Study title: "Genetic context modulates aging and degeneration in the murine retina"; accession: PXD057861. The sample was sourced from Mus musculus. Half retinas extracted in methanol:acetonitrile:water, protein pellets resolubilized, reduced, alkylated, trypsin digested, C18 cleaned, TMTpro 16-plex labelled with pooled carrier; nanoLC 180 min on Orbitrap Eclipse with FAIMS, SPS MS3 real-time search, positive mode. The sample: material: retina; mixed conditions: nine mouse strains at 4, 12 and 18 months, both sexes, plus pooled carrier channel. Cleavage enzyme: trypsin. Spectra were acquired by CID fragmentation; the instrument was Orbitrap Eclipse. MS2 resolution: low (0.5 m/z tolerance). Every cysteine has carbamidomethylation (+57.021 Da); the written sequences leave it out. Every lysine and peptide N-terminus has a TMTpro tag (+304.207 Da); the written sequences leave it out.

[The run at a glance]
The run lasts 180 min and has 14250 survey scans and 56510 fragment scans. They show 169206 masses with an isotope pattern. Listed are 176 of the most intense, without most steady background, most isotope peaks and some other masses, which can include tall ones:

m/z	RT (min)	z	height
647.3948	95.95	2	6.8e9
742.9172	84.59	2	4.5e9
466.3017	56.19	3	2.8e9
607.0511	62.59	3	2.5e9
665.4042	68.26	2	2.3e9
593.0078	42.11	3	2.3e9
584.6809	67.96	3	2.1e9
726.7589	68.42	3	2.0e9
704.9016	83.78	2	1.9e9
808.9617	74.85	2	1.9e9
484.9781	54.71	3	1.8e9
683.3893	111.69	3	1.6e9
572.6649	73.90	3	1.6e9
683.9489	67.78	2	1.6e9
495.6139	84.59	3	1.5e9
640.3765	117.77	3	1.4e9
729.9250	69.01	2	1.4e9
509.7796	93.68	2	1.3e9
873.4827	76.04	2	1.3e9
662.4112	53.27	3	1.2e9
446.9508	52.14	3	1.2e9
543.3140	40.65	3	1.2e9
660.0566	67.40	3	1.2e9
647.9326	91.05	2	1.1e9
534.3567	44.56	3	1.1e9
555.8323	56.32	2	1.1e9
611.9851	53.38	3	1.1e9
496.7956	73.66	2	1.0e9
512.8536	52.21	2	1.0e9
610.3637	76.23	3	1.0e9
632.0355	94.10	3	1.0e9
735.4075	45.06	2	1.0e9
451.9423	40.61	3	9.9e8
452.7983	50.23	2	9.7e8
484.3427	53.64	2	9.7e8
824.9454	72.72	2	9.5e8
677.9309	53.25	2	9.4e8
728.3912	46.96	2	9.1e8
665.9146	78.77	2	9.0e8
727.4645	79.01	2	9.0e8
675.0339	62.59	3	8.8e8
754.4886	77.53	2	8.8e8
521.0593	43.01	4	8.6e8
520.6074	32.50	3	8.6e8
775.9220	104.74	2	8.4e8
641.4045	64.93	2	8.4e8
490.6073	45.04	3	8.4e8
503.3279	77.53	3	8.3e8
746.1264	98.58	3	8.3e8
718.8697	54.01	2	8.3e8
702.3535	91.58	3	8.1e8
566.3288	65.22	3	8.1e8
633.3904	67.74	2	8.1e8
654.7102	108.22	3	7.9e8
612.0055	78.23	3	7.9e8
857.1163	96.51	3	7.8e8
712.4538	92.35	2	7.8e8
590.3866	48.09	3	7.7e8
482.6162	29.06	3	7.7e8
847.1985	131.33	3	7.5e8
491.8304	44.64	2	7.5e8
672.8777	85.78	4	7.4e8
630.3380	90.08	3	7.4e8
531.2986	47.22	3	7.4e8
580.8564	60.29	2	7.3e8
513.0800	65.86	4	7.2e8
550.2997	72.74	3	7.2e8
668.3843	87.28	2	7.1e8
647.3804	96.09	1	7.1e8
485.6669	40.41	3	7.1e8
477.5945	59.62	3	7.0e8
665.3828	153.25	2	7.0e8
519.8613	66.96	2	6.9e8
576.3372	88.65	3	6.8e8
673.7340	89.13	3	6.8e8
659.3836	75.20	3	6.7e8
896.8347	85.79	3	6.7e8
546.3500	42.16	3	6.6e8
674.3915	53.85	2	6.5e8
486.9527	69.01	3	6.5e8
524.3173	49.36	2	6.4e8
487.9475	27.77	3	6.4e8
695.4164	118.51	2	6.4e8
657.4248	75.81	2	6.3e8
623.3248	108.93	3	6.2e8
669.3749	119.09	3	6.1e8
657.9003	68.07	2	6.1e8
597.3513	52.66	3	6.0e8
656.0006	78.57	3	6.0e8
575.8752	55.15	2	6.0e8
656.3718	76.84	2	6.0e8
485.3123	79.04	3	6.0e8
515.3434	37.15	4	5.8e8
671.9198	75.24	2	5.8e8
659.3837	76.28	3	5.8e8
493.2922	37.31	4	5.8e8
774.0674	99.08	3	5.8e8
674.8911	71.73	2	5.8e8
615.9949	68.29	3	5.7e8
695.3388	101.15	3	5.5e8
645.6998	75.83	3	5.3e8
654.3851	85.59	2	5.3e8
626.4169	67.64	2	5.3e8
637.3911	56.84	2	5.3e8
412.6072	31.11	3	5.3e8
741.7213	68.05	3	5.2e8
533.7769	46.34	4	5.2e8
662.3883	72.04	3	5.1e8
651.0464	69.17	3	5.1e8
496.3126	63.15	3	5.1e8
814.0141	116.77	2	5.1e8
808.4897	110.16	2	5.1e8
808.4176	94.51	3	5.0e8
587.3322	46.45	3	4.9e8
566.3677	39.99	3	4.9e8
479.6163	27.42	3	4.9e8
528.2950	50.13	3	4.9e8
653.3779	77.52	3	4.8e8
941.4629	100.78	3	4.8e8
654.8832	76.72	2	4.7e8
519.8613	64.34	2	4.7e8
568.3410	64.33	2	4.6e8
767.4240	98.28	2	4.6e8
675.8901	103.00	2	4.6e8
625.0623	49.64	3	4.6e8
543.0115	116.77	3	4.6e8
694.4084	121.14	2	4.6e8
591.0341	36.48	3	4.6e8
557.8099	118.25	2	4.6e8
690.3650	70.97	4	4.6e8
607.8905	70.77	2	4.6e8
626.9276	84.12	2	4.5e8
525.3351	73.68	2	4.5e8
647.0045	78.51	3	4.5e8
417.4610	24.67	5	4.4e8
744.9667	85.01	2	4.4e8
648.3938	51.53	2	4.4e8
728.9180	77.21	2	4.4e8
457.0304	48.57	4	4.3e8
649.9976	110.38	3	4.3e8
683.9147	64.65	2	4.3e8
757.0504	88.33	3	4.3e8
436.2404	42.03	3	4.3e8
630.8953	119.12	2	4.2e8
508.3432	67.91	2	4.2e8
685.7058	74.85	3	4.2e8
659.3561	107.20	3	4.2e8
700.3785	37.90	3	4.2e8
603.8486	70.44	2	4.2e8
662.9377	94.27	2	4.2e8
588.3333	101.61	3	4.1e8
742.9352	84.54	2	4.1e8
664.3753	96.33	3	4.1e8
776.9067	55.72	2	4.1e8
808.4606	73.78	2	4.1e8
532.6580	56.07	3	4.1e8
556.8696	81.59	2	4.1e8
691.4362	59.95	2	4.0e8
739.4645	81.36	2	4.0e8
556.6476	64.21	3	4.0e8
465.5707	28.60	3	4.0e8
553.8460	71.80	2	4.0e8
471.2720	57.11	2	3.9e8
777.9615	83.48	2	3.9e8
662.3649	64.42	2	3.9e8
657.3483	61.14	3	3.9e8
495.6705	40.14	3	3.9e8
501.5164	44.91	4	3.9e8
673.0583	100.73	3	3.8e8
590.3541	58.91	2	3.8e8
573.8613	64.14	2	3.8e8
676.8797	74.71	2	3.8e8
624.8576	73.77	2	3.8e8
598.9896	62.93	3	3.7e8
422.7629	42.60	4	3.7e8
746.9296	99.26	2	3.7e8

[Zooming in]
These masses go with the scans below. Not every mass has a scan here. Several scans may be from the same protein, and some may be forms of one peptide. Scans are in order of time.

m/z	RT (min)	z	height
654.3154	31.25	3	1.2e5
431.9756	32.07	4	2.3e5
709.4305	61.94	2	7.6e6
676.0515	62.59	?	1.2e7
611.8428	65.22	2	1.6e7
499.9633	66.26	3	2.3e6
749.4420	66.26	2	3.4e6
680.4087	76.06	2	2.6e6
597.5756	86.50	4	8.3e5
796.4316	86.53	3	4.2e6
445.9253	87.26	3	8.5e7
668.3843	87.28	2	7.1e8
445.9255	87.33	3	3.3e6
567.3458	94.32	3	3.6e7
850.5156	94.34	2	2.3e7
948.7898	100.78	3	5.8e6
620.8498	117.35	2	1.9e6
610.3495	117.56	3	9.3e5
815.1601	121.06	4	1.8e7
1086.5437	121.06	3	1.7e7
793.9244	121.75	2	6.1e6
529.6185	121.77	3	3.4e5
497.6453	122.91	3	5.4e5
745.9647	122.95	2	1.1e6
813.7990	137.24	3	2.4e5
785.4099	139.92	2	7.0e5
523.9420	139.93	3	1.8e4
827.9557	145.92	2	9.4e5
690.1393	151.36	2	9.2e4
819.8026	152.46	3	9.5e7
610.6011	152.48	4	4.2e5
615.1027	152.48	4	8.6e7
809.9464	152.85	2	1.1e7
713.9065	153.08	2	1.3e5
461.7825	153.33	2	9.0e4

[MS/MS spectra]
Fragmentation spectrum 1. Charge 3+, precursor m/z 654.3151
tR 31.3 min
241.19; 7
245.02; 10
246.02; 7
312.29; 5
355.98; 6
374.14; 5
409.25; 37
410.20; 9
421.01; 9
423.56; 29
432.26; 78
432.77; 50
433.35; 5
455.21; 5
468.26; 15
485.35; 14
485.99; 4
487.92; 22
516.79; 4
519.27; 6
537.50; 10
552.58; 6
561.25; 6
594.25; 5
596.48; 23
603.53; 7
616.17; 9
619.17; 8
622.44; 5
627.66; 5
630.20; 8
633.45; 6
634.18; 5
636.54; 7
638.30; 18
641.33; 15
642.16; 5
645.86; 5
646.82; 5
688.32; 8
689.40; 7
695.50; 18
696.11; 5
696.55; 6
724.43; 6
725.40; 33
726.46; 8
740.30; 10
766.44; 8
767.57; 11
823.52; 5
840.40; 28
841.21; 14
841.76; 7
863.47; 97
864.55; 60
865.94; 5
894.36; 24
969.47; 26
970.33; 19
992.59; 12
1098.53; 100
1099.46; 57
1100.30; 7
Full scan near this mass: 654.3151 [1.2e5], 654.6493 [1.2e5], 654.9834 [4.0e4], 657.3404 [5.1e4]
Match: YQEDEEPAGTQPHR
Match probability: 99%
Alternatives: none
From: Zinc finger CCCH domain-containing protein 6 (Zc3h6, Q8BYK8)
What each peak is: 312.29 (y2), 409.25 (y3), 410.20 (y3 M+1), 432.26 (y8++), 468.26 (b1), 485.35 (b5++), 487.92 (y9-H2O++), 519.27 (y4-H2O), 561.25 (y10++), 596.48 (b2), 638.30 (y5), 695.50 (y6), 725.40 (b3), 726.46 (b3 M+1), 766.44 (y7), 840.40 (b4), 841.21 (b4 M+1), 863.47 (y8), 864.55 (y8 M+1), 894.36 (b13++), 969.47 (b5), 970.33 (b5 M+1), 992.59 (y9), 1098.53 (b6), 1099.46 (b6 M+1)

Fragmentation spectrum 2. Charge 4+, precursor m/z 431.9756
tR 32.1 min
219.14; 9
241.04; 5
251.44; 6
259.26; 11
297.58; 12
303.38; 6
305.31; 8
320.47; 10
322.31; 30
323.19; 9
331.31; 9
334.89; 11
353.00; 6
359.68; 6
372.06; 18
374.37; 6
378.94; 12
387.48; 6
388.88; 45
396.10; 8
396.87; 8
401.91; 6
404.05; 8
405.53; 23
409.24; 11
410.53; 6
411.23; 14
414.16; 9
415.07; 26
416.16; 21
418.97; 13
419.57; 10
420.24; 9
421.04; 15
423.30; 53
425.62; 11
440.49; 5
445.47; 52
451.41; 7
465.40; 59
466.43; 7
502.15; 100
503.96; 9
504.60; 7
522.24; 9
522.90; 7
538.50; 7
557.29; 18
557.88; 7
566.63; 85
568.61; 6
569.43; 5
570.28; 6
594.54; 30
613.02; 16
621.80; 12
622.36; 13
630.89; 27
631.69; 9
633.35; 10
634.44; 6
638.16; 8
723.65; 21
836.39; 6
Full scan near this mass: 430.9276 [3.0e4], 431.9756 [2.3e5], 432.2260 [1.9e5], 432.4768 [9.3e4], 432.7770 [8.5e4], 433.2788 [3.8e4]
Match: CEELLHAQHQR
Match probability: 98%
Alternatives: none
From: Coiled-coil domain-containing protein 91 (Ccdc91, Q9D8L5)
What each peak is: 303.38 (y2), 320.47 (y5++), 388.88 (y6++), 440.49 (y3), 445.47 (y7++), 465.40 (b1), 466.43 (b1 M+1), 502.15 (y8++), 566.63 (y9++), 568.61 (y4), 594.54 (b2), 630.89 (y10++), 723.65 (b3)

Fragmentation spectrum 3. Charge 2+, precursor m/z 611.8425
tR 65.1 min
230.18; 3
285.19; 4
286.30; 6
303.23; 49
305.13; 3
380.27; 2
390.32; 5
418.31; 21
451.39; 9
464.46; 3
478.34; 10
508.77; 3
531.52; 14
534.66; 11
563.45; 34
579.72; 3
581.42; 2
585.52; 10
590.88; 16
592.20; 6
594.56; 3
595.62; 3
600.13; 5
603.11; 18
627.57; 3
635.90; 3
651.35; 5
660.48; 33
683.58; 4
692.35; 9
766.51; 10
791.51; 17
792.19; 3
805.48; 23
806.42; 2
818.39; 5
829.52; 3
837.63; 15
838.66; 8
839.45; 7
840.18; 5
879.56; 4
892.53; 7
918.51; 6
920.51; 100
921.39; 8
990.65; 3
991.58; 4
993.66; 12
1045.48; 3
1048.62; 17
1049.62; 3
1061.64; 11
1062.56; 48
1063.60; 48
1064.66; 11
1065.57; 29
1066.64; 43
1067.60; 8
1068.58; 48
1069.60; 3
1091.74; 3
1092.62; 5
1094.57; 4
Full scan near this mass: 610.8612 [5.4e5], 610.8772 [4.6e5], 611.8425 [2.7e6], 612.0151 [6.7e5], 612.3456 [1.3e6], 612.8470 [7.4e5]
Match: LIEMEQR
Match probability: 99%
Alternatives: none
From: Creatine kinase B-type (Ckb, Q04447)
What each peak is: 285.19 (y2-H2O), 286.30 (y2-NH3), 303.23 (y2), 390.32 (a1), 418.31 (b1), 531.52 (b2), 563.45 (y4), 603.11 (prec-H2O++), 660.48 (b3), 692.35 (y5), 791.51 (b4), 805.48 (y6), 806.42 (y6 M+1), 892.53 (a5), 920.51 (b5), 921.39 (b5 M+1), 1048.62 (b6), 1049.62 (b6 M+1)

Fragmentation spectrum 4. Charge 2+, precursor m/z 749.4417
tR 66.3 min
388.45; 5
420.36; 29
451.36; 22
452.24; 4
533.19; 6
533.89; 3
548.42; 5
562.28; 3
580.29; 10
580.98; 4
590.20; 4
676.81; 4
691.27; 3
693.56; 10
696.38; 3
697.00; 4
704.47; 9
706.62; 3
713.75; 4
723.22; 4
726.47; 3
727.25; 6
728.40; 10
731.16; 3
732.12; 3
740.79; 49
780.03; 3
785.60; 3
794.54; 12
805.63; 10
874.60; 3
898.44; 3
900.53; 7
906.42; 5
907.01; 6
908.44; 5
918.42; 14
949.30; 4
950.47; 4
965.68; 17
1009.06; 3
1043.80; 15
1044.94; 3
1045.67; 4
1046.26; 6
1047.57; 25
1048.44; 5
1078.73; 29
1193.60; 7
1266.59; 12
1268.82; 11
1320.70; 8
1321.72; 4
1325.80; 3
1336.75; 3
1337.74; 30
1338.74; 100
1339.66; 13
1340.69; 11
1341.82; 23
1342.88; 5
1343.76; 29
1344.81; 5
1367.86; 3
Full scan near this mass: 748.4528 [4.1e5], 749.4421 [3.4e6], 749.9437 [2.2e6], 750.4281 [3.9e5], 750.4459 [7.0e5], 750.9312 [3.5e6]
Match: EVGNTLEK
Match probability: 99%
Alternatives: none
From: Core histone macro-H2A.1 (Macroh2a1, Q9QZQ8)
What each peak is: 451.36 (y1), 452.24 (y1 M+1), 580.29 (y2), 590.20 (b3), 693.56 (y3), 704.47 (b4), 740.79 (prec-H2O++), 794.54 (y4), 805.63 (b5), 900.53 (b6-H2O), 908.44 (y5), 918.42 (b6), 965.68 (y6), 1047.57 (b7), 1048.44 (b7 M+1)

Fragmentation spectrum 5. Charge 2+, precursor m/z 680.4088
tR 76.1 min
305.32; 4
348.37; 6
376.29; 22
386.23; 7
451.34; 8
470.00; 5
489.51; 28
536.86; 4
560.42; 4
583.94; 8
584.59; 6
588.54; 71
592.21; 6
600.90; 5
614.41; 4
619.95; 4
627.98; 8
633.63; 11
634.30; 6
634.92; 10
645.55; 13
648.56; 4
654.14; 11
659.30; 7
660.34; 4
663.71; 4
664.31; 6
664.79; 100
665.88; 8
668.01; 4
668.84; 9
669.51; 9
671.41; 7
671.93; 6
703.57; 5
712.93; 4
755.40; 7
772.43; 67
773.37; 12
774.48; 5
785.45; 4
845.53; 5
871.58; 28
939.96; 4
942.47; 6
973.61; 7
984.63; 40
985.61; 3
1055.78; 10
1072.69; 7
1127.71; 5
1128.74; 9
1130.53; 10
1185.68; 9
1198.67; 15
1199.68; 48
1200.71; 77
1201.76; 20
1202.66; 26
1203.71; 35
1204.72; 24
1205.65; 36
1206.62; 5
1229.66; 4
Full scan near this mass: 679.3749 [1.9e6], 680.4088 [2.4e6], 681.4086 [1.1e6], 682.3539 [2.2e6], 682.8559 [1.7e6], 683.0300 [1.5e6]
Match: ALVPCQVLR
Match probability: 99%
Alternatives: none
From: Androgen-induced gene 1 protein (Aig1, Q9D8B1)
What each peak is: 348.37 (a1), 376.29 (b1), 489.51 (b2), 560.42 (a3), 588.54 (b3), 671.41 (prec-H2O++), 755.40 (y6-NH3), 772.43 (y6), 773.37 (y6 M+1), 845.53 (b5), 871.58 (y7), 973.61 (b6), 984.63 (y8), 985.61 (y8 M+1), 1072.69 (b7), 1185.68 (b8)

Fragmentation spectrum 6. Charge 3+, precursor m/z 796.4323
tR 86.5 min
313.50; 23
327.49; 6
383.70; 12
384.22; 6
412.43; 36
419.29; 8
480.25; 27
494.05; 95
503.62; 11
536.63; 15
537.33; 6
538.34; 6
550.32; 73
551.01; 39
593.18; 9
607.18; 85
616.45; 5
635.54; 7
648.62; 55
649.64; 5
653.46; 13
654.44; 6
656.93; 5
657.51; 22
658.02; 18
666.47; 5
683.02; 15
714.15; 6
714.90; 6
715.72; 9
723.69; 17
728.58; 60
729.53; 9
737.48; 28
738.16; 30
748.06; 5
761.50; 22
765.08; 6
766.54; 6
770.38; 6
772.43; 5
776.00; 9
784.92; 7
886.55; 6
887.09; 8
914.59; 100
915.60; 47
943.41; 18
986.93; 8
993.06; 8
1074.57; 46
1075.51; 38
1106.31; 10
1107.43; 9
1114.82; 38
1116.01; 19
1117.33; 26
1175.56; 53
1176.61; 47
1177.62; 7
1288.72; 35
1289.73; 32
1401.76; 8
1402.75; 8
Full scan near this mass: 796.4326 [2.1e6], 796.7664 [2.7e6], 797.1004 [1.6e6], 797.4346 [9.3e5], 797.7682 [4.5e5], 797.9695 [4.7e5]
Match: NPHLGYILTCPSNLGTGLR
Match probability: 99%
Alternatives: none
From: Creatine kinase B-type (Ckb, Q04447)
What each peak is: 383.70 (b4++), 412.43 (b5++), 419.29 (b1), 494.05 (b6++), 503.62 (y5), 550.32 (b7++), 607.18 (b8++), 616.45 (y6), 648.62 (b9-H2O++), 653.46 (b3), 654.44 (b3 M+1), 657.51 (b9++), 728.58 (b10-H2O++), 737.48 (b10++), 766.54 (b4), 886.55 (b13++), 914.59 (y9), 915.60 (y9 M+1), 943.41 (b14++), 1074.57 (y10), 1075.51 (y10 M+1), 1175.56 (y11), 1176.61 (y11 M+1), 1288.72 (y12), 1289.73 (y12 M+1), 1401.76 (y13), 1402.75 (y13 M+1)

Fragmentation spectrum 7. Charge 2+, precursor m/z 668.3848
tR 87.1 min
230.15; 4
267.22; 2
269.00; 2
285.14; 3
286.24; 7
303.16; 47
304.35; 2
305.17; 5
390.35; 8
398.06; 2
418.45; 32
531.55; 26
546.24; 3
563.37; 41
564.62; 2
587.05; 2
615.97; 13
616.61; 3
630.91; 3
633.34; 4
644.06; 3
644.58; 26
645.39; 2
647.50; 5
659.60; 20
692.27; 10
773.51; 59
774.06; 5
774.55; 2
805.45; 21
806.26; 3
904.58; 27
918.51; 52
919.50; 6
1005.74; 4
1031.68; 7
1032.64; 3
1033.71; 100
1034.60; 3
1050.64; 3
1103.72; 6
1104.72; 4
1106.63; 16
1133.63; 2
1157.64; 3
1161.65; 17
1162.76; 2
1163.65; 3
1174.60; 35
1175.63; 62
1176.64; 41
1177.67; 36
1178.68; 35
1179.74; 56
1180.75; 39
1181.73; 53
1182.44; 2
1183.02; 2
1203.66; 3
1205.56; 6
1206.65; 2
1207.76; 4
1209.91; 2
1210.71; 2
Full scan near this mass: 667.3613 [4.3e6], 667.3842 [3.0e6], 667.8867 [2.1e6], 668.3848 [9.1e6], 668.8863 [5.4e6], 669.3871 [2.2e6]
Against scan 3, this peptide measures about 113.08 Da heavier. Shared peaks include scan 3's b1, b2, y2, y4, y5 and y6. Moved by the same mass: scan 3's b3 to 773.51 (b4 here), b4 to 904.58 (b5 here), b5 to 1033.71 (b6 here), b6 to 1161.65 (b7 here).
Match: LLIEMEQR
Match probability: 99%
Alternatives: none
From: Creatine kinase B-type (Ckb, Q04447)
What each peak is: 285.14 (y2-H2O), 286.24 (y2-NH3), 303.16 (y2), 390.35 (a1), 418.45 (b1), 531.55 (b2), 546.24 (y4-NH3), 563.37 (y4), 616.61 (a3), 644.58 (b3), 645.39 (b3 M+1), 659.60 (prec-H2O++), 692.27 (y5), 773.51 (b4), 805.45 (y6), 806.26 (y6 M+1), 904.58 (b5), 918.51 (y7), 919.50 (y7 M+1), 1005.74 (a6), 1033.71 (b6), 1034.60 (b6 M+1), 1161.65 (b7), 1162.76 (b7 M+1)

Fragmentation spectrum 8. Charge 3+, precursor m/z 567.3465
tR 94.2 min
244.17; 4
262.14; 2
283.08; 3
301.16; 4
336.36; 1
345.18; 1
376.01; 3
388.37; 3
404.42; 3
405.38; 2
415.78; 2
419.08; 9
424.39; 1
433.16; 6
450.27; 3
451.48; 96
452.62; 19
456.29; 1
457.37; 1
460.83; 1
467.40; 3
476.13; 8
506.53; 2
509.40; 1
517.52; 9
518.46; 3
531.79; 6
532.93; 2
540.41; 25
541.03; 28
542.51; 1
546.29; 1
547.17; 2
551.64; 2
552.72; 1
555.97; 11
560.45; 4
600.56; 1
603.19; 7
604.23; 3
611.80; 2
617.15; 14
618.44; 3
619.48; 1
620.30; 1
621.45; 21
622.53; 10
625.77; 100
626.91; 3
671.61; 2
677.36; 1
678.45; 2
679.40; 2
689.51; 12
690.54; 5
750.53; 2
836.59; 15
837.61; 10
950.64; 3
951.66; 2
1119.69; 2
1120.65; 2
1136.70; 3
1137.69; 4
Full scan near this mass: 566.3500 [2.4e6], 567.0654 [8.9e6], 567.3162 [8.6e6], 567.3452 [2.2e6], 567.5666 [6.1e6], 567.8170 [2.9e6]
Match: VITAFNEGLK
Match probability: 99%
Alternatives: none
From: Hemoglobin subunit beta-2 (Hbb-b2, P02089) (or a close relative)
What each peak is: 404.42 (b1), 419.08 (b5++), 451.48 (y1), 452.62 (y1 M+1), 476.13 (b6++), 506.53 (y6++), 517.52 (b2), 518.46 (b2 M+1), 540.41 (b7++), 618.44 (b3), 619.48 (b3 M+1), 621.45 (y3), 622.53 (y3 M+1), 625.77 (b9++), 689.51 (b4), 690.54 (b4 M+1), 750.53 (y4), 836.59 (b5), 837.61 (b5 M+1), 950.64 (b6), 1119.69 (b8-NH3), 1136.70 (b8)

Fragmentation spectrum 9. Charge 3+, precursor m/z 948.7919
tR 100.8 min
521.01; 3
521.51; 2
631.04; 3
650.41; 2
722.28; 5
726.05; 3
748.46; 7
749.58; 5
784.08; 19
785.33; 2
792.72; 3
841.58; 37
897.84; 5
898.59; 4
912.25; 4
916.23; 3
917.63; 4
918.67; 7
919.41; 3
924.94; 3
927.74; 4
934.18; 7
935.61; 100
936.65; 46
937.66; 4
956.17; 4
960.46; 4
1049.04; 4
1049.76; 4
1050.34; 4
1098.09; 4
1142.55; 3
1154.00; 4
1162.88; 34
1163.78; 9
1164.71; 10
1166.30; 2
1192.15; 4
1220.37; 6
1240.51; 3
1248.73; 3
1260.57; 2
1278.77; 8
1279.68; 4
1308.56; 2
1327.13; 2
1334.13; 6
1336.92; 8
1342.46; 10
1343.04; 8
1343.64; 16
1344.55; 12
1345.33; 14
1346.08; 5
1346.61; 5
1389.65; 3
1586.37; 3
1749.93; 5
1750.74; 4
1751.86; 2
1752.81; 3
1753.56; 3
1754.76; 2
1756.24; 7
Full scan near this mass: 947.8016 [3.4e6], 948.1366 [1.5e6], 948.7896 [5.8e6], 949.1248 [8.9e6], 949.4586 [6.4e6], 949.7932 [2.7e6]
Match: TDLNPDNLQGGDDLDPNYVLSSR, carrying a sodium ion in place of a proton (+21.982 Da) at an undetermined site
Match probability: 40%
Alternatives: none
From: Creatine kinase B-type (Ckb, Q04447), if the peptide is right
What each peak is: 521.51 (b2), 726.05 (y13++), 748.46 (b4), 784.08 (b12++), 841.58 (b13++), 917.63 (y8-H2O), 935.61 (y8), 936.65 (y8 M+1), 1049.04 (y19++), 1162.88 (y21++), 1192.15 (b19++), 1220.37 (y22++), 1248.73 (b20++), 1278.77 (y11), 1279.68 (y11 M+1)

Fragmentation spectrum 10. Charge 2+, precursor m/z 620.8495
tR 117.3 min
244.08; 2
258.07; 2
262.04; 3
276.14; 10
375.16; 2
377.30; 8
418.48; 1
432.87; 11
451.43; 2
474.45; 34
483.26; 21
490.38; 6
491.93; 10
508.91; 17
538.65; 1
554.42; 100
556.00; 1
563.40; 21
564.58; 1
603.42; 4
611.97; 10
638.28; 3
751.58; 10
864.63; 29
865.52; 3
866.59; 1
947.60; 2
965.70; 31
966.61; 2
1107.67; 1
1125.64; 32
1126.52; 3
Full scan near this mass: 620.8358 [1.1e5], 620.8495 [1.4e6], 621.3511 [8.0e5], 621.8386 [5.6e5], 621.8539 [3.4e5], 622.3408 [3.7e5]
Match: LGYILTCP
Match probability: 99%
Alternatives: none
From: Creatine kinase B-type (Ckb, Q04447) (or a close relative)
What each peak is: 258.07 (y2-H2O), 276.14 (y2), 377.30 (y3), 418.48 (b1), 490.38 (y4), 603.42 (y5), 611.97 (prec-H2O++), 638.28 (b3), 751.58 (b4), 864.63 (b5), 865.52 (b5 M+1), 947.60 (b6-H2O), 965.70 (b6), 966.61 (b6 M+1), 1107.67 (b7-H2O), 1125.64 (b7), 1126.52 (b7 M+1)

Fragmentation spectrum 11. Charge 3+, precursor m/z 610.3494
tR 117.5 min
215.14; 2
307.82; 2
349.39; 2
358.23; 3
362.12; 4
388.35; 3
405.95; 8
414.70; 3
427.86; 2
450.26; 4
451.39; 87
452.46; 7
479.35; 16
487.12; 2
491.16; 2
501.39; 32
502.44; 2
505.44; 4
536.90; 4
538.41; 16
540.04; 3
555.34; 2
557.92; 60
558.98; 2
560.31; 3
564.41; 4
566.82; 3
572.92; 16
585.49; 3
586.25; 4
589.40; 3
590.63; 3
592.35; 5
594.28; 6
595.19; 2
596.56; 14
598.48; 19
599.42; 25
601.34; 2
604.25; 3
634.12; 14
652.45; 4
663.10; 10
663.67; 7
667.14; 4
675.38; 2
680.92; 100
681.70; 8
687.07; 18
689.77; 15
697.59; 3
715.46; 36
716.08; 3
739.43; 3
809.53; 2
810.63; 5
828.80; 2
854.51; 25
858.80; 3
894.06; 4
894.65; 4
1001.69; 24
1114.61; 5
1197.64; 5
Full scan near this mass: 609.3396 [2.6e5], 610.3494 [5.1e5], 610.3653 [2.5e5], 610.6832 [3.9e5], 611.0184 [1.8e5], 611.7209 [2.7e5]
Match: TVFSDFLTYK
Match probability: 99%
Alternatives: none
From: Cathepsin B (Ctsb, P10605)
What each peak is: 307.82 (y2++), 358.23 (y3++), 451.39 (y1), 452.46 (y1 M+1), 479.35 (y5-H2O++), 501.39 (b6++), 505.44 (b2), 557.92 (b7++), 589.40 (y7++), 599.42 (b8-H2O++), 652.45 (b3), 663.10 (y8++), 680.92 (b9-H2O++), 689.77 (b9++), 715.46 (y3), 739.43 (b4), 810.63 (y4-H2O), 854.51 (b5), 1001.69 (b6), 1114.61 (b7), 1197.64 (b8-H2O)

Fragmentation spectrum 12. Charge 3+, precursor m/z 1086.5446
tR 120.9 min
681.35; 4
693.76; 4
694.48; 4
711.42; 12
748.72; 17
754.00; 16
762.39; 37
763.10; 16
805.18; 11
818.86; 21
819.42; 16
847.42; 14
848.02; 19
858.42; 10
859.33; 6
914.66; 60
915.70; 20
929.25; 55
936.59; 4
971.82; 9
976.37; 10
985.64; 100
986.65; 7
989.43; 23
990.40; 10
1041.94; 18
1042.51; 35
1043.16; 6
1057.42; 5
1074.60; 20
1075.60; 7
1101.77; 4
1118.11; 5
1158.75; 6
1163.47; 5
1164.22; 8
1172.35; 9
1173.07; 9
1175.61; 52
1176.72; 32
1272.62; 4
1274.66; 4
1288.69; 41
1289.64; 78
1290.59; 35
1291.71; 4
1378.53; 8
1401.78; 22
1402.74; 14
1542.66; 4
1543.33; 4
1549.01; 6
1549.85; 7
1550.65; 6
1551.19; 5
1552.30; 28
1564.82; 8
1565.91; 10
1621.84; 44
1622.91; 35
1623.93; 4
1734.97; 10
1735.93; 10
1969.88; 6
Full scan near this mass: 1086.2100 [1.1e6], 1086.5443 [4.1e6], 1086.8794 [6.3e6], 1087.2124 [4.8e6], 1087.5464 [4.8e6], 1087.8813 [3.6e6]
Against scan 6, the neutral mass is about 870.34 Da heavier. Shared peaks include scan 6's y9, y10, y12 and y13. Shifted by that mass, divided by the ion's charge: that scan's b1 to 1289.64 (b7 here), b4++ to 818.86 (b10++ here), b5++ to 847.42 (b11++ here), b6++ to 929.25 (b12++ here), b10++ to 1172.35 (b16++ here).
Match: NYEFMWNPHLGYILTCPSNLGTGLR
Match probability: 99%
Alternatives: none
From: Creatine kinase B-type (Ckb, Q04447)
What each peak is: 711.42 (b3), 762.39 (b9++), 818.86 (b10++), 847.42 (b11++), 858.42 (b4), 859.33 (b4 M+1), 914.66 (y9), 915.70 (y9 M+1), 929.25 (b12++), 936.59 (y17++), 989.43 (b5), 990.40 (b5 M+1), 1041.94 (y19++ or b14++), 1074.60 (y10), 1075.60 (y10 M+1), 1172.35 (b16++), 1175.61 (y11 or b6), 1272.62 (b7-NH3), 1288.69 (y12), 1289.64 (b7), 1290.59 (b7 M+1), 1401.78 (y13), 1402.74 (y13 M+1), 1564.82 (y14), 1621.84 (y15), 1622.91 (y15 M+1), 1734.97 (y16), 1735.93 (y16 M+1), 1969.88 (b13)

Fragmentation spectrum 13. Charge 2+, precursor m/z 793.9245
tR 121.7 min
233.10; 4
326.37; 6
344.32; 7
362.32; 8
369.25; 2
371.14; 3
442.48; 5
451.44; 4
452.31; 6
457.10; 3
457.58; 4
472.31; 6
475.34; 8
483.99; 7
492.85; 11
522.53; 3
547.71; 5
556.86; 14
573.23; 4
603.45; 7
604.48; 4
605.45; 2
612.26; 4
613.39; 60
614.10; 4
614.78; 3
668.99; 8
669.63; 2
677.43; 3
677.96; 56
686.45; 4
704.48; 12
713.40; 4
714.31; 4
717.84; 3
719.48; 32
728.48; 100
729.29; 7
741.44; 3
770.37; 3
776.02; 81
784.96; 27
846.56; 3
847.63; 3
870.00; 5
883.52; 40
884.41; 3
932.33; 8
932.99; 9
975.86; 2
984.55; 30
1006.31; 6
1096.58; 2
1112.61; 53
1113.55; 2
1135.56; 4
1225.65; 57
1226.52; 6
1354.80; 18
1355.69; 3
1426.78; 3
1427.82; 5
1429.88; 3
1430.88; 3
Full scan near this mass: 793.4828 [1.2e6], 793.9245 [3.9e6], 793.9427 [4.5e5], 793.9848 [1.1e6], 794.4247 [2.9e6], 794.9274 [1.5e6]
Match: FCTGLTQIETL
Match probability: 99%
Alternatives: none
From: Creatine kinase B-type (Ckb, Q04447)
What each peak is: 233.10 (y2), 344.32 (y3-H2O), 362.32 (y3), 452.31 (b1), 475.34 (y4), 603.45 (y5), 612.26 (b2), 686.45 (y6-H2O), 704.48 (y6), 713.40 (b3), 770.37 (b4), 784.96 (prec-H2O++), 883.52 (b5), 884.41 (b5 M+1), 984.55 (b6), 1112.61 (b7), 1113.55 (b7 M+1), 1135.56 (y10), 1225.65 (b8), 1226.52 (b8 M+1), 1354.80 (b9), 1355.69 (b9 M+1), 1427.82 (a10)

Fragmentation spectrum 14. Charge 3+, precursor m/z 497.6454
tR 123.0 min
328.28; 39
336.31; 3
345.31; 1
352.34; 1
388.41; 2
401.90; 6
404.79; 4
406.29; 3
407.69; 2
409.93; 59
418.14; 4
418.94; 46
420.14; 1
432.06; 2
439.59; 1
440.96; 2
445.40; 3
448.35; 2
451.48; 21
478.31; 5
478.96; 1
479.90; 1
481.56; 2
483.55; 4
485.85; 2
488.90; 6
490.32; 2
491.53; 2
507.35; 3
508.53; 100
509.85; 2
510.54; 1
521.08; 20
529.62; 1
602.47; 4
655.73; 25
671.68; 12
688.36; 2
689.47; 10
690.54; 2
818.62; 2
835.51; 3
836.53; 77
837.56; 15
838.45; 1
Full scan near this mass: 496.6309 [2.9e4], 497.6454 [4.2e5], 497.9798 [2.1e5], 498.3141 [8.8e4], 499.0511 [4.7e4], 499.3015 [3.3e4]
Match: ILASFFGK
Match probability: 99%
Alternatives: none
From: Kynurenine--oxoglutarate transaminase 1 (Kyat1, Q8BTY1)
What each peak is: 328.28 (y3++), 336.31 (b4-H2O++), 401.90 (y4++), 409.93 (b5-H2O++), 418.14 (b1), 418.94 (b5++), 445.40 (y5++), 451.48 (y1), 490.32 (y2-H2O), 508.53 (y2), 521.08 (b7++), 602.47 (b3), 655.73 (y3), 689.47 (b4), 690.54 (b4 M+1), 818.62 (b5-H2O), 836.53 (b5), 837.56 (b5 M+1)

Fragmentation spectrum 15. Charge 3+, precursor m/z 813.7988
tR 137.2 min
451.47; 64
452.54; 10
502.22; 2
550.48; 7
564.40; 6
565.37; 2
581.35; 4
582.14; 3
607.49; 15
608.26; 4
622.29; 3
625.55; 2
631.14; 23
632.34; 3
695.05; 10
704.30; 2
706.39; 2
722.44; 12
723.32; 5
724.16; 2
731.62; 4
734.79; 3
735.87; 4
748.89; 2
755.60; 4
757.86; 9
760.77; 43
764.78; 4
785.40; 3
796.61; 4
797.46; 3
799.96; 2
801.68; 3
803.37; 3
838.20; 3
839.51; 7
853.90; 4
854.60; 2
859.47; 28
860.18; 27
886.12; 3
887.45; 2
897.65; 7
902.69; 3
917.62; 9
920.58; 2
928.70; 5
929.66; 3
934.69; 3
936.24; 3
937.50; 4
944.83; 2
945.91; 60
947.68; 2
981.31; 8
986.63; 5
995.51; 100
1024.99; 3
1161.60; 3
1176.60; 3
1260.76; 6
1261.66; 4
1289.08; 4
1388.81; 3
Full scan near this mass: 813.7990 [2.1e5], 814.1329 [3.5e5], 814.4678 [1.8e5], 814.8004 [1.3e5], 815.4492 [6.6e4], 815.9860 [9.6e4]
Match: LGFSEVE(-h2o)LVQMVVDGVK
Match probability: 85%
Alternatives: none
From: Creatine kinase B-type (Ckb, Q04447)
What each peak is: 451.47 (y1), 452.54 (y1 M+1), 550.48 (y2), 607.49 (y3), 631.14 (b9++ or y9-H2O++), 695.05 (b10++), 722.44 (y4), 723.32 (y4 M+1), 760.77 (b11++), 859.47 (b13++), 902.69 (y6-H2O), 937.50 (b6), 945.91 (b15++), 995.51 (b16++), 1260.76 (b9), 1261.66 (b9 M+1), 1388.81 (b10)

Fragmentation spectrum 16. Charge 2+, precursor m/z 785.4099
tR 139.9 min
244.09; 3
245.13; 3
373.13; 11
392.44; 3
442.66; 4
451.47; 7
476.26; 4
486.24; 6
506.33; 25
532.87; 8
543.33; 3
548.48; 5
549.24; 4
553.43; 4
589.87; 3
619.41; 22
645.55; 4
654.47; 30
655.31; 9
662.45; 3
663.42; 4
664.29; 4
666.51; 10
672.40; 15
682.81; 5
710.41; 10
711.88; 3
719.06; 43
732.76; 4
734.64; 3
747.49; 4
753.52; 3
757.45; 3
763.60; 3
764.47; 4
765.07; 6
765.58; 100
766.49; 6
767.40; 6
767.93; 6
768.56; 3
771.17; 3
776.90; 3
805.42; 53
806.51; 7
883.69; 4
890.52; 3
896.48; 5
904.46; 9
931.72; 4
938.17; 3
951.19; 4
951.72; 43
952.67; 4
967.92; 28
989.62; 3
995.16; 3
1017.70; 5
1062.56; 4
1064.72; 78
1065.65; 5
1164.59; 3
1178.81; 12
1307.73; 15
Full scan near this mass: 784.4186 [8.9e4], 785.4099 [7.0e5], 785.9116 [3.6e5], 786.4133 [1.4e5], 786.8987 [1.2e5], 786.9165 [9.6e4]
Match: TFLVWINEED
Match probability: 99%
Alternatives: none
From: Creatine kinase B-type (Ckb, Q04447)
What each peak is: 506.33 (y4), 553.43 (b2), 619.41 (y5), 666.51 (b3), 747.49 (b4-H2O), 765.58 (b4), 766.49 (b4 M+1), 805.42 (y6), 806.51 (y6 M+1), 904.46 (y7), 951.72 (b5), 952.67 (b5 M+1), 1017.70 (y8), 1064.72 (b6), 1065.65 (b6 M+1), 1164.59 (y9), 1178.81 (b7), 1307.73 (b8)

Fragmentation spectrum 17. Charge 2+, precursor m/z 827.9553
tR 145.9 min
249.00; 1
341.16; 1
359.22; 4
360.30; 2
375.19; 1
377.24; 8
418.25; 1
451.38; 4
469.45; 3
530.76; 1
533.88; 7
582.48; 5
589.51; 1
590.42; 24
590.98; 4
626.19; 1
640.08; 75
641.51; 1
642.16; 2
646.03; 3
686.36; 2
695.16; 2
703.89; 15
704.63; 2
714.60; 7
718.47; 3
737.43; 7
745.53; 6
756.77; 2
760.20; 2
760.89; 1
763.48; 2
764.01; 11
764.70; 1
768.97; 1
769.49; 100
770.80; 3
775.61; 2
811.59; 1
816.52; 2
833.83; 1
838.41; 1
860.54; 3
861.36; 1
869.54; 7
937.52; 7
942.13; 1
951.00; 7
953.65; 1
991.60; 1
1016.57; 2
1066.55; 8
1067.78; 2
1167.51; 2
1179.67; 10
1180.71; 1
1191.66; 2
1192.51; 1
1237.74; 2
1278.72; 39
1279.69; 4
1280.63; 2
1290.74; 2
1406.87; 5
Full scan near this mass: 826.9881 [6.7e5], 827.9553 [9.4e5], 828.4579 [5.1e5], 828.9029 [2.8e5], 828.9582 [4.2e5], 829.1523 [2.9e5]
Match: LGFSEVELVQMV
Match probability: 99%
Alternatives: none
From: Creatine kinase B-type (Ckb, Q04447)
What each peak is: 359.22 (y3-H2O), 360.30 (y3-H2O M+1), 377.24 (y3), 718.47 (y6), 937.52 (b6), 1066.55 (b7), 1179.67 (b8), 1180.71 (b8 M+1), 1278.72 (b9), 1279.69 (b9 M+1), 1406.87 (b10)

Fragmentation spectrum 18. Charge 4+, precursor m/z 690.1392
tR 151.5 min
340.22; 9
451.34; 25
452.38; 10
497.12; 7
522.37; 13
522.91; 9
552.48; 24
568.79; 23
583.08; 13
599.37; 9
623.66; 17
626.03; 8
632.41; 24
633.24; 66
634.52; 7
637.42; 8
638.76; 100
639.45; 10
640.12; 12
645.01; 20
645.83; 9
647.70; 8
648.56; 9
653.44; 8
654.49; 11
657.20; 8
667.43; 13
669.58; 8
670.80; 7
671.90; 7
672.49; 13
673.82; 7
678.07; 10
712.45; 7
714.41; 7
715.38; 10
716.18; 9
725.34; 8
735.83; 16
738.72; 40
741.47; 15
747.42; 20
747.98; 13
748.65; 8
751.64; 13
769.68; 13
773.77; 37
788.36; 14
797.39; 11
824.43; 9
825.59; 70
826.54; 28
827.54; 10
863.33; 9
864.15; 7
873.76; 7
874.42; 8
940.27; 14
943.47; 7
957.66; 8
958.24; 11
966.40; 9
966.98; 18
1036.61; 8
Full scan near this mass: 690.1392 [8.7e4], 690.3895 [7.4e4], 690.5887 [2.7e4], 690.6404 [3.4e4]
Match: YMLLPNQVWDSIIQQATK via the M+1 peak
Match probability: 99%
Alternatives: none
From: Exportin-1 (Xpo1, Q6P5F9)
What each peak is: 451.34 (y1), 452.38 (y1 M+1), 497.12 (y6++), 552.48 (y2), 599.37 (b2), 623.66 (y3), 654.49 (y9++), 712.45 (b3), 738.72 (y10-H2O++), 747.42 (y10++), 751.64 (y4), 797.39 (y11++), 825.59 (b4), 957.66 (y14-H2O++), 966.98 (y14++), 1036.61 (b6)

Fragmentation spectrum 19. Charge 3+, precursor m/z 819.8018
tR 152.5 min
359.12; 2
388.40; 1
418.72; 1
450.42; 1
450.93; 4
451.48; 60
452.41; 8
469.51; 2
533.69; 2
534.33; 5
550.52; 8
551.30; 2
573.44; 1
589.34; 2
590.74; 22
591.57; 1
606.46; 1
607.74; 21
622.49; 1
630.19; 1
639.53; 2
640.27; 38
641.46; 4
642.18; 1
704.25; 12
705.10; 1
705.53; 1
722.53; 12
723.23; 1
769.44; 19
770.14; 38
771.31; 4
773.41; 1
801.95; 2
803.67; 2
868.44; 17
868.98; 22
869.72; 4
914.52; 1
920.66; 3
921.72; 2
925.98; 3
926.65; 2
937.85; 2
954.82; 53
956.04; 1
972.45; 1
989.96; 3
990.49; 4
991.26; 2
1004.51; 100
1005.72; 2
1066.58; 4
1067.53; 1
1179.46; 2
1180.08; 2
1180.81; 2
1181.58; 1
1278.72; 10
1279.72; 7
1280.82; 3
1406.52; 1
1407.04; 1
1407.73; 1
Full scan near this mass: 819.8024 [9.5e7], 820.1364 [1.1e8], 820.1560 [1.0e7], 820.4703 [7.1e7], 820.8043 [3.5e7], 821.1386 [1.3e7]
Against scan 15, the neutral mass is about 18.01 Da heavier. Recurring here: that scan's y1, y2, y3 and y4. Moved by the same mass, divided by the ion's charge: that scan's b10++ to 704.25, b11++ to 769.44, b15++ to 954.82, b16++ to 1004.51.
Match: LGFSEVELVQMVVDGVK
Match probability: 99%
Alternatives: none
From: Creatine kinase B-type (Ckb, Q04447)
What each peak is: 451.48 (y1), 452.41 (y1 M+1), 550.52 (y2), 589.34 (y3-H2O), 590.74 (y8++ or b8++), 607.74 (y3), 640.27 (y9++ or b9++), 704.25 (b10++), 722.53 (y4), 769.44 (b11++), 803.67 (y5-H2O), 868.98 (b13++), 920.66 (y6), 921.72 (y6 M+1), 925.98 (b14++), 954.82 (b15++), 1004.51 (b16++), 1066.58 (b7), 1067.53 (b7 M+1), 1278.72 (y9 or b9)

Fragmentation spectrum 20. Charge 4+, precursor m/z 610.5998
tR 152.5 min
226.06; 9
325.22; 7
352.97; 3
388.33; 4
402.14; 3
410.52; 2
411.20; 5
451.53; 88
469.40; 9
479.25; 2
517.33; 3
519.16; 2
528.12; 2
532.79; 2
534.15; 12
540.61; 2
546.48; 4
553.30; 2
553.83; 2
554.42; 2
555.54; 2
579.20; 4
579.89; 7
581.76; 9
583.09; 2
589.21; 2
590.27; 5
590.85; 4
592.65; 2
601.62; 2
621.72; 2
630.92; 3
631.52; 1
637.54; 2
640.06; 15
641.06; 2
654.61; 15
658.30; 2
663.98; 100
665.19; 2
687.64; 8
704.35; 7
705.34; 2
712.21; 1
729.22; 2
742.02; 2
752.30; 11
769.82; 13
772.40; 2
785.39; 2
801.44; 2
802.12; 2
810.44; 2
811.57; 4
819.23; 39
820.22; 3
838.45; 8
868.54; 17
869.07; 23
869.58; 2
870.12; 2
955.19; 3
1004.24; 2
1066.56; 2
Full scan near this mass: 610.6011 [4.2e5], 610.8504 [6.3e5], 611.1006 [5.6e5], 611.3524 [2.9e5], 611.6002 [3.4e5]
Match: no peptide assigned

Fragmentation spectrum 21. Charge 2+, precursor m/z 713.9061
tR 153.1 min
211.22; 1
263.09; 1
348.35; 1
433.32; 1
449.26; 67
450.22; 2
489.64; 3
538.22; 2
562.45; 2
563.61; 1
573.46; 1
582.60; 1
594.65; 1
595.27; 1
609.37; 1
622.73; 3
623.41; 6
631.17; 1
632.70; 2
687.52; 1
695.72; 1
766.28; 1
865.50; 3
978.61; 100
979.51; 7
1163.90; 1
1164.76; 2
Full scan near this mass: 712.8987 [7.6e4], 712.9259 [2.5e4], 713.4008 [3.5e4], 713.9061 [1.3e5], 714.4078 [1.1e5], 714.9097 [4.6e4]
Match: FLNWIPLGY
Match probability: 75%
Alternatives: none
From: Exportin-1 (Xpo1, Q6P5F9), if the peptide is right
What each peak is: 449.26 (y4), 450.22 (y4 M+1), 865.50 (b4), 978.61 (b5), 979.51 (b5 M+1)

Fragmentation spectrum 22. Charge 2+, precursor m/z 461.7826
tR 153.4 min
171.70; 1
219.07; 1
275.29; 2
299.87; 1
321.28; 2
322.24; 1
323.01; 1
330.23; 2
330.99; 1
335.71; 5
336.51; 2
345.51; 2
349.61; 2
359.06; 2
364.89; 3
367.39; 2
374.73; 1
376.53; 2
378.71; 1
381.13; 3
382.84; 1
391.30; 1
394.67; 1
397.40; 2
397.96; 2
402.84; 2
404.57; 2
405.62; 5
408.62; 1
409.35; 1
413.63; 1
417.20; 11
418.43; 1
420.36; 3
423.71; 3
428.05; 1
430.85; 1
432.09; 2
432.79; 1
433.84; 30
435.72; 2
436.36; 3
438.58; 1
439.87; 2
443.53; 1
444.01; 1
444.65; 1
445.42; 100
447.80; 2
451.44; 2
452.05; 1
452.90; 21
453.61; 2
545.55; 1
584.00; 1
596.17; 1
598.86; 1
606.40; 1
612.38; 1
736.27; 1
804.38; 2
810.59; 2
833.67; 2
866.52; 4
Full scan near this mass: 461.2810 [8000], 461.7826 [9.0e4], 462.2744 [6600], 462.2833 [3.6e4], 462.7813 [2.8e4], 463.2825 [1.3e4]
Match: unknown

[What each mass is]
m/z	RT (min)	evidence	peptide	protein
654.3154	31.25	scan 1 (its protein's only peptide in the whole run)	YQEDEEPAGTQPHR	Zc3h6 (rests on one peptide)
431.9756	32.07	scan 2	CEELLHAQHQR	Ccdc91
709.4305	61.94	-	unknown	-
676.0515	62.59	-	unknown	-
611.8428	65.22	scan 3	LIEMEQR	Ckb
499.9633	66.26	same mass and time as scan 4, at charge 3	EVGNTLEK	Macroh2a1
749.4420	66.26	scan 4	EVGNTLEK	Macroh2a1
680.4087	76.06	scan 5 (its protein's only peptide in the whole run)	ALVPCQVLR	Aig1 (rests on one peptide)
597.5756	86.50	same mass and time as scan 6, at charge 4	NPHLGYILTCPSNLGTGLR	Ckb
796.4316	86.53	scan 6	NPHLGYILTCPSNLGTGLR	Ckb
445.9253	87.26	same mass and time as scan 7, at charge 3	LLIEMEQR	Ckb
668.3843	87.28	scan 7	LLIEMEQR	Ckb
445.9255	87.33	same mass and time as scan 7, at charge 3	LLIEMEQR	Ckb
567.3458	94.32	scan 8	VITAFNEGLK	Hbb-b2 (or a close relative)
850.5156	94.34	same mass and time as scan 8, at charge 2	VITAFNEGLK	Hbb-b2 (or a close relative)
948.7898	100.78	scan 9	TDLNPDNLQGGDDLDPNYVLSSR, carrying a sodium ion in place of a proton (+21.982 Da) at an undetermined site (only a guess)	Ckb, if the peptide is right
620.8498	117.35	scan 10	LGYILTCP	Ckb (or a close relative)
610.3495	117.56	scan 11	TVFSDFLTYK	Ctsb
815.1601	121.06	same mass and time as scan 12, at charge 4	NYEFMWNPHLGYILTCPSNLGTGLR	Ckb
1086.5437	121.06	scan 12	NYEFMWNPHLGYILTCPSNLGTGLR	Ckb
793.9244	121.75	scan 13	FCTGLTQIETL	Ckb
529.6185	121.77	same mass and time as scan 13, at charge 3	FCTGLTQIETL	Ckb
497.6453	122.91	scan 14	ILASFFGK	Kyat1
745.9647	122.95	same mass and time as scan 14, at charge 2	ILASFFGK	Kyat1
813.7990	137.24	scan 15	LGFSEVE(-h2o)LVQMVVDGVK	Ckb
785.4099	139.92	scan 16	TFLVWINEED	Ckb
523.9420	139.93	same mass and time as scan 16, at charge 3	TFLVWINEED	Ckb
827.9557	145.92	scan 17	LGFSEVELVQMV	Ckb
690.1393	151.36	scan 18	YMLLPNQVWDSIIQQATK via the M+1 peak	Xpo1
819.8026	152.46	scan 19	LGFSEVELVQMVVDGVK	Ckb
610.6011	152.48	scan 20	unknown	-
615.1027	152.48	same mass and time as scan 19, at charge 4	LGFSEVELVQMVVDGVK	Ckb
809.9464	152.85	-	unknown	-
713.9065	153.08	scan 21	FLNWIPLGY (uncertain)	Xpo1, if the peptide is right
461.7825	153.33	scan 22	unknown	-

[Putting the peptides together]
- Scans 3, 6, 7, 10, 12, 13, 15, 16, 17 and 19: 9 peptides of Creatine kinase B-type (Ckb, Q04447). These scans cover residues 224-233, 253-263, 268-292 and 342-366 of its 381 residues. 1 of the peptides could also come from a close relative. Scan 9 may belong here too.